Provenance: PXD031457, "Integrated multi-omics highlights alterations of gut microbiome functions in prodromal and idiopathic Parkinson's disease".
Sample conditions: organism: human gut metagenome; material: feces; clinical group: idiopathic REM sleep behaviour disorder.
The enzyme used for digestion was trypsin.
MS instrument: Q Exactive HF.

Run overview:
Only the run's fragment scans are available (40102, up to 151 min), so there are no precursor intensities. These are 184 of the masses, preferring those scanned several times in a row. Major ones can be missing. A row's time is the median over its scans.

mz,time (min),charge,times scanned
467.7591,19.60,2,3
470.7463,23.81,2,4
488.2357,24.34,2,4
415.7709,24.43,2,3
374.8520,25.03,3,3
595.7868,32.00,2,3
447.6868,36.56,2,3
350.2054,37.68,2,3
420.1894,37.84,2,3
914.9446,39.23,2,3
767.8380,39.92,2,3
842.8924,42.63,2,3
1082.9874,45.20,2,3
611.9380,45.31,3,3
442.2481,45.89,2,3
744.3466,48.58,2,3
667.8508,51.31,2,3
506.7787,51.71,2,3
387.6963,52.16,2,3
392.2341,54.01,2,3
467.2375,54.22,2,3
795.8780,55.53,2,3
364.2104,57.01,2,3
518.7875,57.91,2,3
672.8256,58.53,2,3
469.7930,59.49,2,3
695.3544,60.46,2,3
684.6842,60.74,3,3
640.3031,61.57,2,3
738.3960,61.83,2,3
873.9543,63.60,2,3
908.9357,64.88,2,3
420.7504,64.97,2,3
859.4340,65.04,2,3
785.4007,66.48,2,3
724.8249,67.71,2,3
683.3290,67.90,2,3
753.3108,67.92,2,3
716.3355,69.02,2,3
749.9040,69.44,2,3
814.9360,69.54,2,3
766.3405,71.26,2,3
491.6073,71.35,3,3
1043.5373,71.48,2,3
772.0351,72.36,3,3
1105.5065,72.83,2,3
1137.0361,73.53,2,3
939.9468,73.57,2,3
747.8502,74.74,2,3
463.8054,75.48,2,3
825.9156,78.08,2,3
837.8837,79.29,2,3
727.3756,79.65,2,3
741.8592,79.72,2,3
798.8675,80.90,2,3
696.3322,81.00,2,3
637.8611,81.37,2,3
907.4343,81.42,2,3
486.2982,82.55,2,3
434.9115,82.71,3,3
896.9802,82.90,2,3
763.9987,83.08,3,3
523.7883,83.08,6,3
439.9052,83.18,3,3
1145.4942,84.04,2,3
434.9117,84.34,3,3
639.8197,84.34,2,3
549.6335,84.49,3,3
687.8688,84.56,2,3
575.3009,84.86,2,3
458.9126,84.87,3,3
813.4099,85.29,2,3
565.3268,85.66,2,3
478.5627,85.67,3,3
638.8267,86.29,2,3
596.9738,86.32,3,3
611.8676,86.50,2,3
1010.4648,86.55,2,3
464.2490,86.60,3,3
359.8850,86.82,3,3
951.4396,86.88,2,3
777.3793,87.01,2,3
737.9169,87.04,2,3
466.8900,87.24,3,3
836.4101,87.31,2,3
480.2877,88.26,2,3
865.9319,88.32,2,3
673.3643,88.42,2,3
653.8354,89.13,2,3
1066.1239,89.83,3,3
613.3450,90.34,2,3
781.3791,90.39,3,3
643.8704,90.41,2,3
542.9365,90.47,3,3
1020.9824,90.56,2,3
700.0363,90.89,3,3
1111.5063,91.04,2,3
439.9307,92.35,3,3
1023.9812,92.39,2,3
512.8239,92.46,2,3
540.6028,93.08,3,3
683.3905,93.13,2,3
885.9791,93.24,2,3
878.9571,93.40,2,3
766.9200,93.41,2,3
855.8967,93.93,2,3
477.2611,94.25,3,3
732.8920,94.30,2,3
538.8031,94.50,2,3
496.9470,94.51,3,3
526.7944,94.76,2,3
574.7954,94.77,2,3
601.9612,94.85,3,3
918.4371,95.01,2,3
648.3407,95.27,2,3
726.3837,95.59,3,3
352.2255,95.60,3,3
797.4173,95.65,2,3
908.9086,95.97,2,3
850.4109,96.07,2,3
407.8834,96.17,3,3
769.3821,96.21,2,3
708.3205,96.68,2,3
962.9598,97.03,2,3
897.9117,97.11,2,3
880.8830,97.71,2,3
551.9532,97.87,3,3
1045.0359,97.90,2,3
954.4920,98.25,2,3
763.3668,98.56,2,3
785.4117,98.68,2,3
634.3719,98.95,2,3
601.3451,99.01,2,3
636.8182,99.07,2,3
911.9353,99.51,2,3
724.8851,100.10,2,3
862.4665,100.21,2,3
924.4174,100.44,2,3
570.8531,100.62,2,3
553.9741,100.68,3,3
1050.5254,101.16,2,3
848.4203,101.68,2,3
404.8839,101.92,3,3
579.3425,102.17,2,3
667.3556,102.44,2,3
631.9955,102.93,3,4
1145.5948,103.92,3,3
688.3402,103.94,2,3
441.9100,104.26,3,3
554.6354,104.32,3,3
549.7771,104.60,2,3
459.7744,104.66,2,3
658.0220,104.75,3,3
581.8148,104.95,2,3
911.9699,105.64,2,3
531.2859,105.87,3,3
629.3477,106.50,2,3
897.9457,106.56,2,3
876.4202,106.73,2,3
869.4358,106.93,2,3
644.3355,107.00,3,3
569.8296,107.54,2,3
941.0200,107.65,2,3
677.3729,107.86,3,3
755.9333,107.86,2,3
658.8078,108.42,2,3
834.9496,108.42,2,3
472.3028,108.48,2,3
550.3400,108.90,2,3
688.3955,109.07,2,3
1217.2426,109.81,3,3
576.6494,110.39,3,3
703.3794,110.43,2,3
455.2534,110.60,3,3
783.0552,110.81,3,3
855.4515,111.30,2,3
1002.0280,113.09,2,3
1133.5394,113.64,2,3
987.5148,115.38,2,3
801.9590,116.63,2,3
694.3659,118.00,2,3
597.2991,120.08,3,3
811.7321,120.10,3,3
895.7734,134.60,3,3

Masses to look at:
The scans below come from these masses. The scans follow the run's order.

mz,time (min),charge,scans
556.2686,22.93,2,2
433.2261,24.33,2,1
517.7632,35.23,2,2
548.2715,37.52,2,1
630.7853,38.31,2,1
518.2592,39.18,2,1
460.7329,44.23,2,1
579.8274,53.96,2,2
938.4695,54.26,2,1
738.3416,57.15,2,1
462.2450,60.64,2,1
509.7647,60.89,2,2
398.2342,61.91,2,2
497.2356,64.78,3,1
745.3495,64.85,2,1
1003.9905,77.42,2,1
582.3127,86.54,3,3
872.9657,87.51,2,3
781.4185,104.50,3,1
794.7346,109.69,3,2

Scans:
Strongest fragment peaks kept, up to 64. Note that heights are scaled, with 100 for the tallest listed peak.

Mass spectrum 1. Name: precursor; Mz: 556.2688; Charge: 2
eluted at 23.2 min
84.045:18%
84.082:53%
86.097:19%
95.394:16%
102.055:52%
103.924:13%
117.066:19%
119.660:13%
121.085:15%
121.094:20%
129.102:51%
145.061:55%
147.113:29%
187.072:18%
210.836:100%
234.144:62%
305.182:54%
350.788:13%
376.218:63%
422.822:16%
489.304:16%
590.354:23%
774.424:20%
Matches:
- SGETM(+15.99)TIAASK: high
Assignments: 84.045 (immonium E-H2O), 84.082 (immonium K-NH3), 86.097 (immonium L/I), 102.055 (immonium E), 117.066 (a2), 129.102 (y1-H2O), 145.061 (b2), 147.113 (y1), 187.072 (int. GE), 234.144 (y2), 305.182 (y3), 376.218 (y4), 489.304 (y5), 590.354 (y6)

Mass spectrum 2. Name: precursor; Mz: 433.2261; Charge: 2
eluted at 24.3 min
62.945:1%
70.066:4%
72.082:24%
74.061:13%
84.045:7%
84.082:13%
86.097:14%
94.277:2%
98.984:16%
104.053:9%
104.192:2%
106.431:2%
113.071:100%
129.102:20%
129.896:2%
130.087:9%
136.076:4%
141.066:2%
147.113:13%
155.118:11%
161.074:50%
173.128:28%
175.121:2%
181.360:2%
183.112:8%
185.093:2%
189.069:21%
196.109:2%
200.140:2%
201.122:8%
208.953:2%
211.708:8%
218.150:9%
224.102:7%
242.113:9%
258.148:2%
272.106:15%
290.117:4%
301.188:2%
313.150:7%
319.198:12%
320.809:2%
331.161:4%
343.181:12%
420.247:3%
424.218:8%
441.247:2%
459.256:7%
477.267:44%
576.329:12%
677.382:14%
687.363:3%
Matches:
- GMTVGTTAK: high
Assignments: 72.082 (immonium V), 74.061 (immonium T), 84.082 (immonium K-NH3), 104.053 (immonium M), 129.102 (y1-H2O), 130.087 (y1-NH3), 147.113 (y1), 161.074 (a2), 189.069 (b2), 200.140 (y2-H2O), 201.122 (y2-NH3), 218.150 (y2), 272.106 (b3-H2O), 290.117 (b3), 301.188 (y3-H2O), 319.198 (y3), 331.161 (int. GTTA), 420.247 (y4), 424.218 (prec-H2O^2+), 459.256 (y5-H2O), 477.267 (y5), 576.329 (y6), 677.382 (y7)

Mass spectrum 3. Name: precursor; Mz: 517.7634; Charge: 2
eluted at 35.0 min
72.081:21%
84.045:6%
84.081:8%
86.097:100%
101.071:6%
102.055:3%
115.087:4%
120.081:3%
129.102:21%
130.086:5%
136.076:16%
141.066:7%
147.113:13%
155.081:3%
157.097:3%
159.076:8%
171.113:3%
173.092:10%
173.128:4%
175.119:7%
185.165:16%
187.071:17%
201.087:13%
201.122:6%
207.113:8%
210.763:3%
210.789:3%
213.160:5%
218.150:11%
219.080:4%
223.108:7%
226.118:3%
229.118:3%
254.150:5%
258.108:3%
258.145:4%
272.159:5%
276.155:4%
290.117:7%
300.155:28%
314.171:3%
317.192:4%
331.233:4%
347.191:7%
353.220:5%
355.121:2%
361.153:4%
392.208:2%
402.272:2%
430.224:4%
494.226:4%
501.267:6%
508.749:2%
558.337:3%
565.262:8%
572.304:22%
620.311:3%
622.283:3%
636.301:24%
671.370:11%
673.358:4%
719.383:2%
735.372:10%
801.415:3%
Matches:
- ADLVAAM(+15.99)AEK: high
Assignments: 72.081 (immonium V), 84.045 (immonium E-H2O), 84.081 (immonium K-NH3), 86.097 (immonium L/I), 102.055 (immonium E), 129.102 (y1-H2O), 130.086 (y1-NH3), 147.113 (y1), 159.076 (a2), 171.113 (int. VA), 173.092 (int. AE-CO), 185.165 (int. LV-CO), 187.071 (b2), 201.087 (int. AE), 201.122 (int. DL-CO), 213.160 (int. LV), 219.080 (int. AM(+15.99)), 229.118 (int. DL), 258.145 (y2-H2O), 272.159 (a3), 276.155 (y2), 290.117 (int. AAM(+15.99)), 300.155 (b3), 347.191 (y3), 361.153 (int. AAM(+15.99)A), 494.226 (y4), 501.267 (y5-CH4SO), 565.262 (y5), 572.304 (y6-CH4SO), 636.301 (y6), 671.370 (y7-CH4SO), 735.372 (y7)

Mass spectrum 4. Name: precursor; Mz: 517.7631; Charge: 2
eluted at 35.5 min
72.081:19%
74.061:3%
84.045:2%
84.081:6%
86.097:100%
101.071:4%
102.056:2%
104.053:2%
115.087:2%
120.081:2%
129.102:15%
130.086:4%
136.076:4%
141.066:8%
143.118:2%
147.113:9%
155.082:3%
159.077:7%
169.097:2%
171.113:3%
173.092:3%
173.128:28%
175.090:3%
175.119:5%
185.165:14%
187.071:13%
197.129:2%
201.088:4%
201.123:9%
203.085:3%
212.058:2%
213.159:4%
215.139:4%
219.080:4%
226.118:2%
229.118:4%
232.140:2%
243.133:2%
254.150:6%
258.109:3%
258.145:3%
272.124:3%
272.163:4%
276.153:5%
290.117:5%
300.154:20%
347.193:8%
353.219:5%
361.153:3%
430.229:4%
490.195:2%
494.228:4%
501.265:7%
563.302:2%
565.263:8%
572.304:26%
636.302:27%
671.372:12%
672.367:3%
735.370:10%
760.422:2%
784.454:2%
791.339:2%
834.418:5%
Same precursor as scan 3. Recurring here: that scan's b3, y1, y2, y3, y4, y5, y6 and y7.
Matches:
- ADLVAAM(+15.99)AEK: high
Assignments: 72.081 (immonium V), 84.045 (immonium E-H2O), 84.081 (immonium K-NH3), 86.097 (immonium L/I), 102.056 (immonium E), 104.053 (immonium M), 129.102 (y1-H2O), 130.086 (y1-NH3), 143.118 (int. VA-CO), 147.113 (y1), 159.077 (a2), 171.113 (int. VA), 173.092 (int. AE-CO), 185.165 (int. LV-CO), 187.071 (b2), 201.088 (int. AE), 201.123 (int. DL-CO), 213.159 (int. LV), 219.080 (int. AM(+15.99)), 229.118 (int. DL), 258.145 (y2-H2O), 272.163 (a3), 276.153 (y2), 290.117 (int. AAM(+15.99)), 300.154 (b3), 347.193 (y3), 361.153 (int. AAM(+15.99)A), 430.229 (y4-CH4SO), 494.228 (y4), 501.265 (y5-CH4SO), 565.263 (y5), 572.304 (y6-CH4SO), 636.302 (y6), 671.372 (y7-CH4SO), 735.370 (y7), 784.454 (y8-CH4SO)

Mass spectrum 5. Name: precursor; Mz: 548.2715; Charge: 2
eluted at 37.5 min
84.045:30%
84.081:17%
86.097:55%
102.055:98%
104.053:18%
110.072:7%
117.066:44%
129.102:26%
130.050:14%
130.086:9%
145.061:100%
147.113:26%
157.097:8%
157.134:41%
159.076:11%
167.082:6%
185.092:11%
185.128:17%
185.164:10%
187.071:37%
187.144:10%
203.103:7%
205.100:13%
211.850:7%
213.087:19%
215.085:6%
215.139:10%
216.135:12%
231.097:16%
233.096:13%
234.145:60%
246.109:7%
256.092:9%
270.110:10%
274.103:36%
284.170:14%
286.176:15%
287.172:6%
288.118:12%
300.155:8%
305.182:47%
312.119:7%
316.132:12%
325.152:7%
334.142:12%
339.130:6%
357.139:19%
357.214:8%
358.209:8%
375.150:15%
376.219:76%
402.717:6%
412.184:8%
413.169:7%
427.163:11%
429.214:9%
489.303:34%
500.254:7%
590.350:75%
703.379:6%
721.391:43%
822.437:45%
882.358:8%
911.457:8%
Against scan 1, this peptide measures about 15.99 Da lighter. Shared peaks include scan 1's b2, y1, y2, y3, y4, y5 and y6.
Matches:
- SGETMTIAASK: high
Assignments: 84.045 (immonium E-H2O), 84.081 (immonium K-NH3), 86.097 (immonium L/I), 102.055 (immonium E), 104.053 (immonium M), 117.066 (a2), 129.102 (y1-H2O), 130.086 (y1-NH3), 145.061 (b2), 147.113 (y1), 157.134 (int. IA-CO), 159.076 (int. AS), 185.128 (int. IA), 187.071 (int. GE), 187.144 (int. TI-CO), 203.103 (int. ET-CO), 205.100 (int. TM-CO), 213.087 (int. ET-H2O), 215.085 (int. TM-H2O), 215.139 (int. TI), 216.135 (y2-H2O), 231.097 (int. ET), 233.096 (int. TM), 234.145 (y2), 246.109 (a3), 256.092 (b3-H2O), 270.110 (int. GET-H2O), 274.103 (b3), 286.176 (int. TIA), 287.172 (y3-H2O), 288.118 (int. GET), 305.182 (y3), 316.132 (int. TMT-H2O), 334.142 (int. TMT), 357.139 (b4-H2O), 357.214 (int. TIAA), 358.209 (y4-H2O), 375.150 (b4), 376.219 (y4), 402.717 (y8-H2O^2+), 489.303 (y5), 590.350 (y6), 703.379 (y7-H2O), 721.391 (y7), 822.437 (y8)

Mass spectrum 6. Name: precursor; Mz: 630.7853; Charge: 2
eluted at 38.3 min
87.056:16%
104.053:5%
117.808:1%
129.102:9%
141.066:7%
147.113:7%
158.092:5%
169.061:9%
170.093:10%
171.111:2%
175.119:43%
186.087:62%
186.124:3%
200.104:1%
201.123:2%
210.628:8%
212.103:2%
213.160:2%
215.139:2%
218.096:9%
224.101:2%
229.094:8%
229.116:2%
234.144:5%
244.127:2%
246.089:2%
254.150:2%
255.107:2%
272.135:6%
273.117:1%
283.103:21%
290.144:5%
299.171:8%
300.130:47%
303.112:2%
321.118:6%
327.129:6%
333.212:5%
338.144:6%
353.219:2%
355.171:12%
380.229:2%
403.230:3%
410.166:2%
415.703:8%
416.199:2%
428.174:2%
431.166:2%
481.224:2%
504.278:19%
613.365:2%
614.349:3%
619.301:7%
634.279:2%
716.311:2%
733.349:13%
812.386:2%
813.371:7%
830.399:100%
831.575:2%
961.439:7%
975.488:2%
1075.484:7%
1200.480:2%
Matches:
- ANNMPNDTIDR: high
Assignments: 87.056 (immonium N), 104.053 (immonium M), 158.092 (a2), 169.061 (b2-NH3), 175.119 (y1), 186.087 (b2), 201.123 (int. ID-CO), 212.103 (int. PN), 215.139 (int. TI), 218.096 (int. NM-CO), 229.094 (int. NN), 229.116 (int. ID), 246.089 (int. NM), 272.135 (a3), 273.117 (y2-NH3), 283.103 (b3-NH3), 290.144 (y2), 300.130 (b3), 327.129 (int. PND), 403.230 (y3), 415.703 (y7^2+), 428.174 (int. PNDT), 431.166 (b4), 481.224 (y8^2+), 504.278 (y4), 619.301 (y5), 733.349 (y6), 812.386 (y7-H2O), 813.371 (y7-NH3), 830.399 (y7), 961.439 (y8), 1075.484 (y9)

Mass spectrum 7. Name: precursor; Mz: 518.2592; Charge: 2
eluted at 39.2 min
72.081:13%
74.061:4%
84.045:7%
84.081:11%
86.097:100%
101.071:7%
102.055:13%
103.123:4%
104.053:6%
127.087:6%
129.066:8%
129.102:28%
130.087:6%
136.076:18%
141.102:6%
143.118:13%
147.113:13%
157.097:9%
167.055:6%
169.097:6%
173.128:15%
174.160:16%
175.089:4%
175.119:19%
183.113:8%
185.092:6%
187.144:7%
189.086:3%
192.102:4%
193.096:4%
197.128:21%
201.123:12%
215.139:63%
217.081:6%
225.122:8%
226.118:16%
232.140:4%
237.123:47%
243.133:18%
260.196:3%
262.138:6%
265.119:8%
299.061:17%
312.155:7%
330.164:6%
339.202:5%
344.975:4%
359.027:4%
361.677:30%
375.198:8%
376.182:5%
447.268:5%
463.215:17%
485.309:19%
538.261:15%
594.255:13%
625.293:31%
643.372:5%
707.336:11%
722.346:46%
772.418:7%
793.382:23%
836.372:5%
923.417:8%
Matches: not identified

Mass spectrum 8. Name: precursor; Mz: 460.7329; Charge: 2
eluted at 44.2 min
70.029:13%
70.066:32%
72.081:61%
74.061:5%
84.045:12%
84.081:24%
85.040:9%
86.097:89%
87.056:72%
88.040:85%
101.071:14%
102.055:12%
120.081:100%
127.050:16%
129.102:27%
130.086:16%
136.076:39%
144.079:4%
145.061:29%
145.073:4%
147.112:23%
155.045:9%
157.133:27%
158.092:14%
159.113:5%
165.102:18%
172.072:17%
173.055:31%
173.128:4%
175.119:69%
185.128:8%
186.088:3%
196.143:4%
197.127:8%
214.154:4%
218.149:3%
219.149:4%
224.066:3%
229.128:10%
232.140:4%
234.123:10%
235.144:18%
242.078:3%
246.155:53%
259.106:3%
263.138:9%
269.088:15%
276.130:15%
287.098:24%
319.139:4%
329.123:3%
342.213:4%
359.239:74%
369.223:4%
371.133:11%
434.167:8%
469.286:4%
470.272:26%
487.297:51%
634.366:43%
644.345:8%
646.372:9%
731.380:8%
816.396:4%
Matches:
- NGDFQIAR: high
Assignments: 84.045 (immonium Q-NH3), 86.097 (immonium L/I), 87.056 (a1), 88.040 (immonium D), 101.071 (immonium Q), 120.081 (immonium F), 144.079 (a2), 145.061 (int. GD-CO), 155.045 (b2-NH3), 157.133 (int. IA-CO), 158.092 (y1-NH3), 172.072 (b2), 173.055 (int. GD), 175.119 (y1), 185.128 (int. IA), 229.128 (y2-NH3), 246.155 (y2), 259.106 (a3), 269.088 (b3-H2O), 287.098 (b3), 342.213 (y3-NH3), 359.239 (y3), 434.167 (b4), 469.286 (y4-H2O), 470.272 (y4-NH3), 487.297 (y4), 634.366 (y5), 731.380 (y6-H2O)

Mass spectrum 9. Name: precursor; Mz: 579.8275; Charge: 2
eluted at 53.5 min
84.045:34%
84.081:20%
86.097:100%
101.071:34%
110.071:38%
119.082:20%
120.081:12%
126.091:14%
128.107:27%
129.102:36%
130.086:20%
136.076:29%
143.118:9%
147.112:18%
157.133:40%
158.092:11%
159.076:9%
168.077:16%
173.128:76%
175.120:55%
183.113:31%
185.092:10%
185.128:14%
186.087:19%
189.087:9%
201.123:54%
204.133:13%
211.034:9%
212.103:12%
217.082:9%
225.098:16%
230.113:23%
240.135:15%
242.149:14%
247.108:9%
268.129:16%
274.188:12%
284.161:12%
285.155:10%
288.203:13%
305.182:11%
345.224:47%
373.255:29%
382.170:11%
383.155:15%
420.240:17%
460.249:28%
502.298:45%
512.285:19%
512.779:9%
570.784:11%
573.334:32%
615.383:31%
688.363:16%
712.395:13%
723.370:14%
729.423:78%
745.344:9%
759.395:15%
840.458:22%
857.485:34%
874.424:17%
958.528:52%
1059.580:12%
Matches:
- VTTQNLEVVR: high
Assignments: 84.045 (immonium E-H2O), 86.097 (immonium L/I), 101.071 (immonium Q), 158.092 (y1-NH3), 173.128 (a2), 175.120 (y1), 183.113 (b2-H2O), 201.123 (b2), 212.103 (int. TQ-H2O), 230.113 (int. TQ), 274.188 (y2), 284.161 (b3-H2O), 373.255 (y3), 420.240 (y7-H2O^2+), 502.298 (y4), 615.383 (y5), 712.395 (y6-NH3), 729.423 (y6), 840.458 (y7-NH3), 857.485 (y7), 958.528 (y8), 1059.580 (y9)

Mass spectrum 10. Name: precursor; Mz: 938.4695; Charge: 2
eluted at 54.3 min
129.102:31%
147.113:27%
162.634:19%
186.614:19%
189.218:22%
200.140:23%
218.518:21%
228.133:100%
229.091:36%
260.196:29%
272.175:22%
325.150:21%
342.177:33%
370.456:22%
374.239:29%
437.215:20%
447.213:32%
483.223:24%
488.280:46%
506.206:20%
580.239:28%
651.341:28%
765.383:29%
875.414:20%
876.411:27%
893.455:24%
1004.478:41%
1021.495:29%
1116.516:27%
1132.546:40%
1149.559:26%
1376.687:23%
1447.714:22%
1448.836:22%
Matches:
- LNNSANLQQQNYNNLK: high
Assignments: 129.102 (y1-H2O), 147.113 (y1), 200.140 (a2), 228.133 (b2), 229.091 (int. NN), 260.196 (y2), 325.150 (b3-NH3), 342.177 (b3), 374.239 (y3), 483.223 (b5-NH3), 488.280 (y4), 651.341 (y5), 765.383 (y6), 876.411 (y7-NH3), 893.455 (y7), 1004.478 (y8-NH3), 1021.495 (y8), 1132.546 (y9-NH3), 1149.559 (y9), 1376.687 (y11), 1447.714 (y12)

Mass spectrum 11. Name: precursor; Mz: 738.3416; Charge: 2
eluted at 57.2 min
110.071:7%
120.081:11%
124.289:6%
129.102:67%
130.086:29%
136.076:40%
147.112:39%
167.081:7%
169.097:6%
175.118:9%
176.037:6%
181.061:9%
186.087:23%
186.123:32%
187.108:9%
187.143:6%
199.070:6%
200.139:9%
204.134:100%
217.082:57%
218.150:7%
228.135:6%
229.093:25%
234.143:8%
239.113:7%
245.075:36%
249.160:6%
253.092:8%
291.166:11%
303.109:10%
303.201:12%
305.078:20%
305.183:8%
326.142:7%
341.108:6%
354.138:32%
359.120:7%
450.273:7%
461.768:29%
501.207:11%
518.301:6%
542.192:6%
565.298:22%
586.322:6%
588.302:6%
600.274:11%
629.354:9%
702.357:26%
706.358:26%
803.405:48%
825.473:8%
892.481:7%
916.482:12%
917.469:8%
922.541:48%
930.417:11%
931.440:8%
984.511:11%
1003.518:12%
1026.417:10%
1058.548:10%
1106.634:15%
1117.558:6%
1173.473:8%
Matches:
- DENNSITHDFVGK: high
Assignments: 110.071 (immonium H), 120.081 (immonium F), 129.102 (y1-H2O), 130.086 (y1-NH3), 147.112 (y1), 186.123 (y2-H2O), 187.108 (y2-NH3), 204.134 (y2), 217.082 (a2), 229.093 (int. NN), 239.113 (int. TH), 245.075 (b2), 253.092 (int. HD), 303.201 (y3), 341.108 (b3-H2O), 354.138 (int. THD), 359.120 (b3), 450.273 (y4), 501.207 (int. THDF), 542.192 (b5-H2O), 565.298 (y5), 702.357 (y6), 803.405 (y7), 916.482 (y8), 1003.518 (y9), 1026.417 (b9), 1117.558 (y10), 1173.473 (b10)

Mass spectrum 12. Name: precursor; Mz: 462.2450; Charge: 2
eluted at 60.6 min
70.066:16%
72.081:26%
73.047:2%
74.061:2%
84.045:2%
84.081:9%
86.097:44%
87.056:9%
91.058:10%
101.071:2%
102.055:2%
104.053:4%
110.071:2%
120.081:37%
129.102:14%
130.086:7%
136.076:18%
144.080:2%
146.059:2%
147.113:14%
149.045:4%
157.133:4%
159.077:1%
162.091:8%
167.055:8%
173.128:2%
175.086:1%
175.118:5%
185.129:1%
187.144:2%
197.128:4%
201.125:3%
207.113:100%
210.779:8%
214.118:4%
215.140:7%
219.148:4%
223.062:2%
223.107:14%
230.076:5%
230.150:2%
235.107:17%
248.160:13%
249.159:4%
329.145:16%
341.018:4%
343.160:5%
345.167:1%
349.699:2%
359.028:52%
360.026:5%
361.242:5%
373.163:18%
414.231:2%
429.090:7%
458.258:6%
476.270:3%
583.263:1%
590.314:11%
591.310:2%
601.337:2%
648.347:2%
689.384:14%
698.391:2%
Matches:
- SFVNDLTK: high
Assignments: 72.081 (immonium V), 74.061 (immonium T), 84.081 (immonium K-NH3), 86.097 (immonium L/I), 87.056 (immonium N), 120.081 (immonium F), 129.102 (y1-H2O), 130.086 (y1-NH3), 147.113 (y1), 187.144 (int. LT-CO), 197.128 (int. LT-H2O), 207.113 (a2), 214.118 (int. VN), 215.140 (int. LT), 230.076 (int. ND), 230.150 (y2-H2O), 235.107 (b2), 248.160 (y2), 329.145 (int. VND), 343.160 (int. NDL), 361.242 (y3), 458.258 (y4-H2O), 476.270 (y4), 590.314 (y5), 689.384 (y6)

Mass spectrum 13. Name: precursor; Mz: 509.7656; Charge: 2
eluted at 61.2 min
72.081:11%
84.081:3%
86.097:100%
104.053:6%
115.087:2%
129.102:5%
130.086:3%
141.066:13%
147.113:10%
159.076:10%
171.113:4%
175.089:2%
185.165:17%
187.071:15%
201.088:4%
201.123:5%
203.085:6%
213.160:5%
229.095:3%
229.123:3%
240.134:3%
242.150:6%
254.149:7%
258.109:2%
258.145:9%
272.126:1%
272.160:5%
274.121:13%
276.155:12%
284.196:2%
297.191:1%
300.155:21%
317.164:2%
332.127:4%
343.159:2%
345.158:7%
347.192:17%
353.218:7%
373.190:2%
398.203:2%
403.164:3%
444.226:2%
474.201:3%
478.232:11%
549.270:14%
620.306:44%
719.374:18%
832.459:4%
Against scan 4, this peptide measures about 16.00 Da lighter. Shared peaks include that scan's b2, b3, y1, y2 and y3. Shifted by that mass: that scan's y4 to 478.232, y5 to 549.270, y6 to 620.306, y7 to 719.374.
Matches:
- ADLVAAMAEK: high
Assignments: 72.081 (immonium V), 84.081 (immonium K-NH3), 86.097 (immonium L/I), 104.053 (immonium M), 129.102 (y1-H2O), 130.086 (y1-NH3), 147.113 (y1), 159.076 (a2), 171.113 (int. VA), 175.089 (int. AM-CO), 185.165 (int. LV-CO), 187.071 (b2), 201.088 (int. AE), 203.085 (int. AM), 213.160 (int. LV), 242.150 (int. VAA), 258.145 (y2-H2O), 272.160 (a3), 274.121 (int. AAM), 276.155 (y2), 284.196 (int. LVA), 300.155 (b3), 332.127 (int. MAE), 345.158 (int. AAMA), 347.192 (y3), 373.190 (int. VAAM), 403.164 (int. AMAE), 478.232 (y4), 549.270 (y5), 620.306 (y6), 719.374 (y7), 832.459 (y8)

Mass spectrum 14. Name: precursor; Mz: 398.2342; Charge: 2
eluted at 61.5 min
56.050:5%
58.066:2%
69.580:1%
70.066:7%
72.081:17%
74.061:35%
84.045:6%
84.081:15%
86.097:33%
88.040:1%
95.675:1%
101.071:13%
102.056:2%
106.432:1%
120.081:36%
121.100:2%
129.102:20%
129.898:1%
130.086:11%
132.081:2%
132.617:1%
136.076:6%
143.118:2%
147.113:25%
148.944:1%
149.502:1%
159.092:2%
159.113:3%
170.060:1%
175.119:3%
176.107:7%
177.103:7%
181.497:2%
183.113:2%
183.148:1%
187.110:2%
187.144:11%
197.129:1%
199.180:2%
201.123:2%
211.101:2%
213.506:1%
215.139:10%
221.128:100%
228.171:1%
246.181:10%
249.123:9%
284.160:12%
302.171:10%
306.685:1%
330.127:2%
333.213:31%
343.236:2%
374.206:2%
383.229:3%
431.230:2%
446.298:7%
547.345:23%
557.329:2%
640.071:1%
Matches:
- TFTLSVK: fairly high
Assignments: 72.081 (immonium V), 74.061 (a1), 84.081 (immonium K-NH3), 86.097 (immonium L/I), 120.081 (immonium F), 129.102 (y1-H2O), 130.086 (y1-NH3), 147.113 (y1), 183.113 (int. LS-H2O), 201.123 (int. LS), 215.139 (y4-NH3^2+), 221.128 (a2), 228.171 (y2-H2O), 246.181 (y2), 249.123 (b2), 284.160 (int. TLS-H2O), 302.171 (int. TLS), 333.213 (y3), 446.298 (y4), 547.345 (y5)

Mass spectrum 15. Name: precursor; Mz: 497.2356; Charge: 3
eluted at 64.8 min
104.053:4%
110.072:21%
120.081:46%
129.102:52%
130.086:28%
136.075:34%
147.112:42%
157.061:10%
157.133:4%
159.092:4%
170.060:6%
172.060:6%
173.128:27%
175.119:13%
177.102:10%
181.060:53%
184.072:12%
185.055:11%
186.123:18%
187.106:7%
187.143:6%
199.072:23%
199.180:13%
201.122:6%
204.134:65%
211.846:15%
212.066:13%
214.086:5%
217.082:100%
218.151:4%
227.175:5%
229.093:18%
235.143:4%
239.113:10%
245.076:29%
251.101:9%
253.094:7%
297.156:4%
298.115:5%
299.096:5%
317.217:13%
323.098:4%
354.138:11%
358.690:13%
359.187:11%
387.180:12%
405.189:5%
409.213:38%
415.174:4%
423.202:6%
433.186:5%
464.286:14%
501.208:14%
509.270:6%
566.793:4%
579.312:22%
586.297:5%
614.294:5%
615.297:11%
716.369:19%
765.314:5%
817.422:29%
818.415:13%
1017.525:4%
Matches: no peptide assigned

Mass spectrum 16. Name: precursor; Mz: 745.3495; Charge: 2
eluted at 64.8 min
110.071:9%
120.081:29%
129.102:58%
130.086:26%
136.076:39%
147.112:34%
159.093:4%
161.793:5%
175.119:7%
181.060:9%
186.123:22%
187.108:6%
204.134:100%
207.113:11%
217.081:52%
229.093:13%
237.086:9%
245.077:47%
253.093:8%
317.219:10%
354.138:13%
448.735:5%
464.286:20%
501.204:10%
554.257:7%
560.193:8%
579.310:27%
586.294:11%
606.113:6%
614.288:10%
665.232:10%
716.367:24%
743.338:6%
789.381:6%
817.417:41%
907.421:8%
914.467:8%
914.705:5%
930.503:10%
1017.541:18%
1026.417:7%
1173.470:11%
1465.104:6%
Matches: no confident match

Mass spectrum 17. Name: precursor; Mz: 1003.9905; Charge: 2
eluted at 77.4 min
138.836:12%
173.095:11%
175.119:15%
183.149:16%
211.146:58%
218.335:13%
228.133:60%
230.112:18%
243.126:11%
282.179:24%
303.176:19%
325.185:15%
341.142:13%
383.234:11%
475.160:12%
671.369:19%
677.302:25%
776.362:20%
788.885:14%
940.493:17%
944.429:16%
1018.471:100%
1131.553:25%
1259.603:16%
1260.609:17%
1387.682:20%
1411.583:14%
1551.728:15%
Matches:
- VQTGAYQQIGNAVNMEQR: high
Assignments: 175.119 (y1), 228.133 (b2), 230.112 (int. QT), 303.176 (y2), 677.302 (y5), 776.362 (y6), 944.429 (y8-NH3), 1018.471 (y9), 1131.553 (y10), 1259.603 (y11), 1260.609 (y11 isotope), 1387.682 (y12)

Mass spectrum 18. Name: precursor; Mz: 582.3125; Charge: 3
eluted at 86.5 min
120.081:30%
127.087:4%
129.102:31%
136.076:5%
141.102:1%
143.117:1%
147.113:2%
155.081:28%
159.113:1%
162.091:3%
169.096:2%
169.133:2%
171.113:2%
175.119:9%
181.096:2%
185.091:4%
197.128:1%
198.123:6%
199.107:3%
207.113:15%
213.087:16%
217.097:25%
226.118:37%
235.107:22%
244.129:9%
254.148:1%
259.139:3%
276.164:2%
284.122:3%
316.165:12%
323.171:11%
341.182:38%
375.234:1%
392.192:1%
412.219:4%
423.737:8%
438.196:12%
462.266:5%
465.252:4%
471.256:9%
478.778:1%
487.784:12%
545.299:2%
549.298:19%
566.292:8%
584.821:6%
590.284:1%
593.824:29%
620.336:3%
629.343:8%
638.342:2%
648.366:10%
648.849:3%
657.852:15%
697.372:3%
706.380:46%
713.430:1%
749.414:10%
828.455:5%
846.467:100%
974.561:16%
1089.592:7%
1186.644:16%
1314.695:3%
Matches:
- FSVPGAPDKPTVSSVTR: high
Assignments: 120.081 (immonium F), 127.087 (int. PG-CO), 141.102 (int. AP-CO), 155.081 (int. PG), 169.096 (int. AP), 169.133 (int. VP-CO), 171.113 (int. PT-CO), 175.119 (y1), 181.096 (int. PT-H2O), 185.091 (int. PD-CO), 197.128 (int. VP), 199.107 (int. PT), 207.113 (a2), 213.087 (int. PD), 217.097 (b2-H2O), 226.118 (int. PGA), 235.107 (b2), 244.129 (int. DK), 254.148 (int. VPG), 259.139 (y2-NH3), 276.164 (y2), 284.122 (int. APD), 316.165 (b3-H2O), 323.171 (int. PGAP), 341.182 (int. PDK), 375.234 (y3), 412.219 (int. APDK), 423.737 (y8^2+), 438.196 (int. PGAPD), 462.266 (y4), 471.256 (y14^3+), 478.778 (y9-H2O^2+), 487.784 (y9^2+), 545.299 (y10^2+), 549.298 (y5), 566.292 (int. PGAPDK), 584.821 (y11-H2O^2+), 593.824 (y11^2+), 620.336 (y12-H2O^2+), 629.343 (y12^2+), 648.366 (y6), 648.849 (y13-H2O^2+), 657.852 (y13^2+), 697.372 (y14-H2O^2+), 706.380 (y14^2+), 749.414 (y7), 828.455 (y8-H2O), 846.467 (y8), 974.561 (y9), 1089.592 (y10), 1186.644 (y11), 1314.695 (y13)

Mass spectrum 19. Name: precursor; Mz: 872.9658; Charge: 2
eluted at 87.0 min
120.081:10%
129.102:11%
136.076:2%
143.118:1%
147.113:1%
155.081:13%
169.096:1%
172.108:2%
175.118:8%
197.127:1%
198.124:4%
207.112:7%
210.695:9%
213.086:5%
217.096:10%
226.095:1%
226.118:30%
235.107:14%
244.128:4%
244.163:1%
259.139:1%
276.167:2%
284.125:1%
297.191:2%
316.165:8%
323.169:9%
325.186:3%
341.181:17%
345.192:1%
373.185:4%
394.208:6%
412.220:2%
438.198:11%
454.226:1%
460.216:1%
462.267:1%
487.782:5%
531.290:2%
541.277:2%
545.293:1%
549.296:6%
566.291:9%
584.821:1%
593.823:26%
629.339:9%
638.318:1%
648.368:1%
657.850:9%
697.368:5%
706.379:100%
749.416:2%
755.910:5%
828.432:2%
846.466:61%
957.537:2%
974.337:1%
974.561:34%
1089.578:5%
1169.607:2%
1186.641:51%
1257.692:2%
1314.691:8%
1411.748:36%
Same neutral mass as scan 18, in a different charge state and at about the same time. Shared peaks include that scan's y10, y10^2+, y11, y11^2+, y12^2+, y13, y13^2+ and y14^2+.
Matches:
- FSVPGAPDKPTVSSVTR: high
Assignments: 120.081 (immonium F), 155.081 (int. PG), 169.096 (int. AP), 175.118 (y1), 197.127 (int. VP), 207.112 (a2), 213.086 (int. PD), 217.096 (b2-H2O), 226.118 (int. PGA), 235.107 (b2), 244.128 (int. DK), 259.139 (y2-NH3), 276.167 (y2), 284.125 (int. APD), 316.165 (b3-H2O), 323.169 (int. PGAP), 325.186 (int. VPGA), 341.181 (int. PDK), 412.220 (int. APDK), 438.198 (int. PGAPD), 462.267 (y4), 487.782 (y9^2+), 531.290 (y5-H2O), 541.277 (b6-H2O), 545.293 (y10^2+), 549.296 (y5), 566.291 (int. PGAPDK), 584.821 (y11-H2O^2+), 593.823 (y11^2+), 629.339 (y12^2+), 638.318 (b7-H2O), 648.368 (y6), 657.850 (y13^2+), 697.368 (y14-H2O^2+), 706.379 (y14^2+), 749.416 (y7), 755.910 (y15^2+), 846.466 (y8), 957.537 (y9-NH3), 974.561 (y9), 1089.578 (y10), 1169.607 (y11-NH3), 1186.641 (y11), 1257.692 (y12), 1314.691 (y13), 1411.748 (y14)

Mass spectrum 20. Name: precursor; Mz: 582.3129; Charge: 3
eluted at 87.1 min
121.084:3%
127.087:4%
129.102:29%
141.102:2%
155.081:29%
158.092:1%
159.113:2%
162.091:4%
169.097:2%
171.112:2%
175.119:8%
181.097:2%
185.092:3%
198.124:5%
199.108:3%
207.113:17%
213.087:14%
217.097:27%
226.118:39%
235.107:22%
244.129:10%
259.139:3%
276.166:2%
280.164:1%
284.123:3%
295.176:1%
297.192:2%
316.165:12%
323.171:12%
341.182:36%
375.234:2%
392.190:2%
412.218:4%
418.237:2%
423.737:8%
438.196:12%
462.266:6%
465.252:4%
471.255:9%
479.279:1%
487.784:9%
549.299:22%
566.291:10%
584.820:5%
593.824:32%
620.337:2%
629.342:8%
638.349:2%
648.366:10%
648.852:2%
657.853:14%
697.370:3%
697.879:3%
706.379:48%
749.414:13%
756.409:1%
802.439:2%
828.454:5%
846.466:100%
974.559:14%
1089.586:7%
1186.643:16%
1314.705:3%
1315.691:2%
Same neutral mass as scan 19, in a different charge state and at about the same time. Recurring here: scan 19's y9^2+, y10, y11, y11^2+, y12^2+, y13, y13^2+ and y14^2+.
Matches:
- FSVPGAPDKPTVSSVTR: high
Assignments: 127.087 (int. PG-CO), 141.102 (int. AP-CO), 155.081 (int. PG), 158.092 (y1-NH3), 169.097 (int. AP), 171.112 (int. PT-CO), 175.119 (y1), 181.097 (int. PT-H2O), 185.092 (int. PD-CO), 199.108 (int. PT), 207.113 (a2), 213.087 (int. PD), 217.097 (b2-H2O), 226.118 (int. PGA), 235.107 (b2), 244.129 (int. DK), 259.139 (y2-NH3), 276.166 (y2), 284.123 (int. APD), 316.165 (b3-H2O), 323.171 (int. PGAP), 341.182 (int. PDK), 375.234 (y3), 412.218 (int. APDK), 423.737 (y8^2+), 438.196 (int. PGAPD), 462.266 (y4), 471.255 (y14^3+), 487.784 (y9^2+), 549.299 (y5), 566.291 (int. PGAPDK), 584.820 (y11-H2O^2+), 593.824 (y11^2+), 620.337 (y12-H2O^2+), 629.342 (y12^2+), 638.349 (int. PDKPTV), 648.366 (y6), 648.852 (y13-H2O^2+), 657.853 (y13^2+), 697.370 (y14-H2O^2+), 706.379 (y14^2+), 749.414 (y7), 828.454 (y8-H2O), 846.466 (y8), 974.559 (y9), 1089.586 (y10), 1186.643 (y11), 1314.705 (y13)

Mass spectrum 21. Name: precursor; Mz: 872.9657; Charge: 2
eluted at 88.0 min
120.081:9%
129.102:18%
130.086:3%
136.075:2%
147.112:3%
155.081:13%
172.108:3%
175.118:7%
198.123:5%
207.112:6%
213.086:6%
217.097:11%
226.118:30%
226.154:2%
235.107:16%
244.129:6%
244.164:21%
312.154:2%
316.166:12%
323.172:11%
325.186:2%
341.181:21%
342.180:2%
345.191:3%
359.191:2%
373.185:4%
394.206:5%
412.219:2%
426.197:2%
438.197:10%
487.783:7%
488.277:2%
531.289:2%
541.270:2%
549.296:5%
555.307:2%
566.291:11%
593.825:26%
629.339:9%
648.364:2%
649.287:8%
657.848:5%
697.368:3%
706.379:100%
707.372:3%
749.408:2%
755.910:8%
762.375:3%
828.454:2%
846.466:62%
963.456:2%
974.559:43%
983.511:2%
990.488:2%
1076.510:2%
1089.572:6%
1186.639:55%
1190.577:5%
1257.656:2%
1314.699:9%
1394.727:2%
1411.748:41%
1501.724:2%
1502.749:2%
The same neutral mass as scan 20, in a different charge state. Shared peaks include scan 20's y9^2+, y10, y11, y11^2+, y12^2+, y13, y13^2+ and y14^2+.
Matches:
- FSVPGAPDKPTVSSVTR: high
Assignments: 120.081 (immonium F), 155.081 (int. PG), 175.118 (y1), 207.112 (a2), 213.086 (int. PD), 217.097 (b2-H2O), 226.118 (int. PGA), 226.154 (int. KP), 235.107 (b2), 244.129 (int. DK), 316.166 (b3-H2O), 323.172 (int. PGAP), 325.186 (int. VPGA), 341.181 (int. PDK), 412.219 (int. APDK), 438.197 (int. PGAPD), 487.783 (y9^2+), 531.289 (y5-H2O), 541.270 (b6-H2O), 549.296 (y5), 566.291 (int. PGAPDK), 593.825 (y11^2+), 629.339 (y12^2+), 648.364 (y6), 657.848 (y13^2+), 697.368 (y14-H2O^2+), 706.379 (y14^2+), 749.408 (y7), 755.910 (y15^2+), 828.454 (y8-H2O), 846.466 (y8), 974.559 (y9), 1089.572 (y10), 1186.639 (y11), 1314.699 (y13), 1394.727 (y14-NH3), 1411.748 (y14)

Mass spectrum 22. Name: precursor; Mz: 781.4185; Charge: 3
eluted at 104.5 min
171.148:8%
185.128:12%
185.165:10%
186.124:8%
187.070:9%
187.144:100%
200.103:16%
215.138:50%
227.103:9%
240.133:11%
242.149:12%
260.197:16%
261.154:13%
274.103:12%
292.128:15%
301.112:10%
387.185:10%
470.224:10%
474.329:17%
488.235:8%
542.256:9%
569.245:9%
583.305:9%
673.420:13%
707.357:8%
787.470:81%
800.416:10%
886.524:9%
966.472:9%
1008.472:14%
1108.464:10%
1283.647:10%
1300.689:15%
Matches:
- TLTDGIAQLQGENNVNAQTLLK as its M+1 isotope: fairly high
Assignments: 185.128 (int. IA), 187.070 (int. GE), 187.144 (y3^2+), 200.103 (int. AQ), 215.138 (b2), 242.149 (int. QL), 260.197 (y2), 274.103 (int. TDG), 301.112 (int. GEN), 387.185 (int. LTDG), 470.224 (b5-H2O), 474.329 (y4), 488.235 (b5), 583.305 (b6-H2O), 673.420 (y6), 787.470 (y7), 800.416 (b8), 886.524 (y8), 1283.647 (y12-NH3), 1300.689 (y12)

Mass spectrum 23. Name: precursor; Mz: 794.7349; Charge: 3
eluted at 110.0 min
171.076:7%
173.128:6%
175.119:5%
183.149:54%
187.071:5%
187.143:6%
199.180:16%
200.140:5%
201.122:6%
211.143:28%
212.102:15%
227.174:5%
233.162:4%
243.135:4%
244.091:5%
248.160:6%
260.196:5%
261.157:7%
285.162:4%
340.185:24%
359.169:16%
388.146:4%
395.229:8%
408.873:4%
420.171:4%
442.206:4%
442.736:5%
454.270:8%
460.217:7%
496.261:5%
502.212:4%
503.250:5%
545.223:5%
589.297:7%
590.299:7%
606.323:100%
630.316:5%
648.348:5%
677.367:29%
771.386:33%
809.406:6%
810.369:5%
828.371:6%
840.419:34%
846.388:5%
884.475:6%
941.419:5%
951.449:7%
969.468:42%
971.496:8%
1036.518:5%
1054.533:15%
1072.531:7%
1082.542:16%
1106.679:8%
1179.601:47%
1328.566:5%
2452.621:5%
Matches:
- ILKDGEDISTMPIEYAPNFTK: high
Assignments: 173.128 (int. IS-CO), 183.149 (int. PI-CO), 187.071 (int. GE), 199.180 (a2), 201.122 (int. IS), 211.143 (int. PI), 212.102 (int. PN), 227.174 (b2), 243.135 (int. IE), 248.160 (y2), 340.185 (int. PIE), 359.169 (int. PNF), 395.229 (y3), 442.736 (b8^2+), 460.217 (int. PNFT), 503.250 (int. PIEY), 589.297 (y5-NH3), 590.299 (y10^2+), 606.323 (y5), 677.367 (y6), 771.386 (b7), 840.419 (y7), 884.475 (b8), 951.449 (y8-H2O), 969.468 (y8), 971.496 (b9), 1054.533 (b10-H2O), 1072.531 (b10), 1082.542 (y9), 1179.601 (y10)

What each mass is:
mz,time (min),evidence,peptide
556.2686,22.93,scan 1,SGETM(+15.99)TIAASK
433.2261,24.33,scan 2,GMTVGTTAK
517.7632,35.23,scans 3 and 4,ADLVAAM(+15.99)AEK
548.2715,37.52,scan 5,SGETMTIAASK
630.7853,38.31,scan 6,ANNMPNDTIDR
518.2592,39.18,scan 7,unknown
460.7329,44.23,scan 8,NGDFQIAR
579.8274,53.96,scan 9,VTTQNLEVVR
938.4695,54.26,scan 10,LNNSANLQQQNYNNLK
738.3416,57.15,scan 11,DENNSITHDFVGK
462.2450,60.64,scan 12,SFVNDLTK
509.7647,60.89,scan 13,ADLVAAMAEK
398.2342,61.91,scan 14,TFTLSVK
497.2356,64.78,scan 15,unknown
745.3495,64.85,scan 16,unknown
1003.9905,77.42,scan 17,VQTGAYQQIGNAVNMEQR
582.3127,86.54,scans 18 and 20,FSVPGAPDKPTVSSVTR
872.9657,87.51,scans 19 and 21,FSVPGAPDKPTVSSVTR
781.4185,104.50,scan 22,TLTDGIAQLQGENNVNAQTLLK as its M+1 isotope
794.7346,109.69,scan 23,ILKDGEDISTMPIEYAPNFTK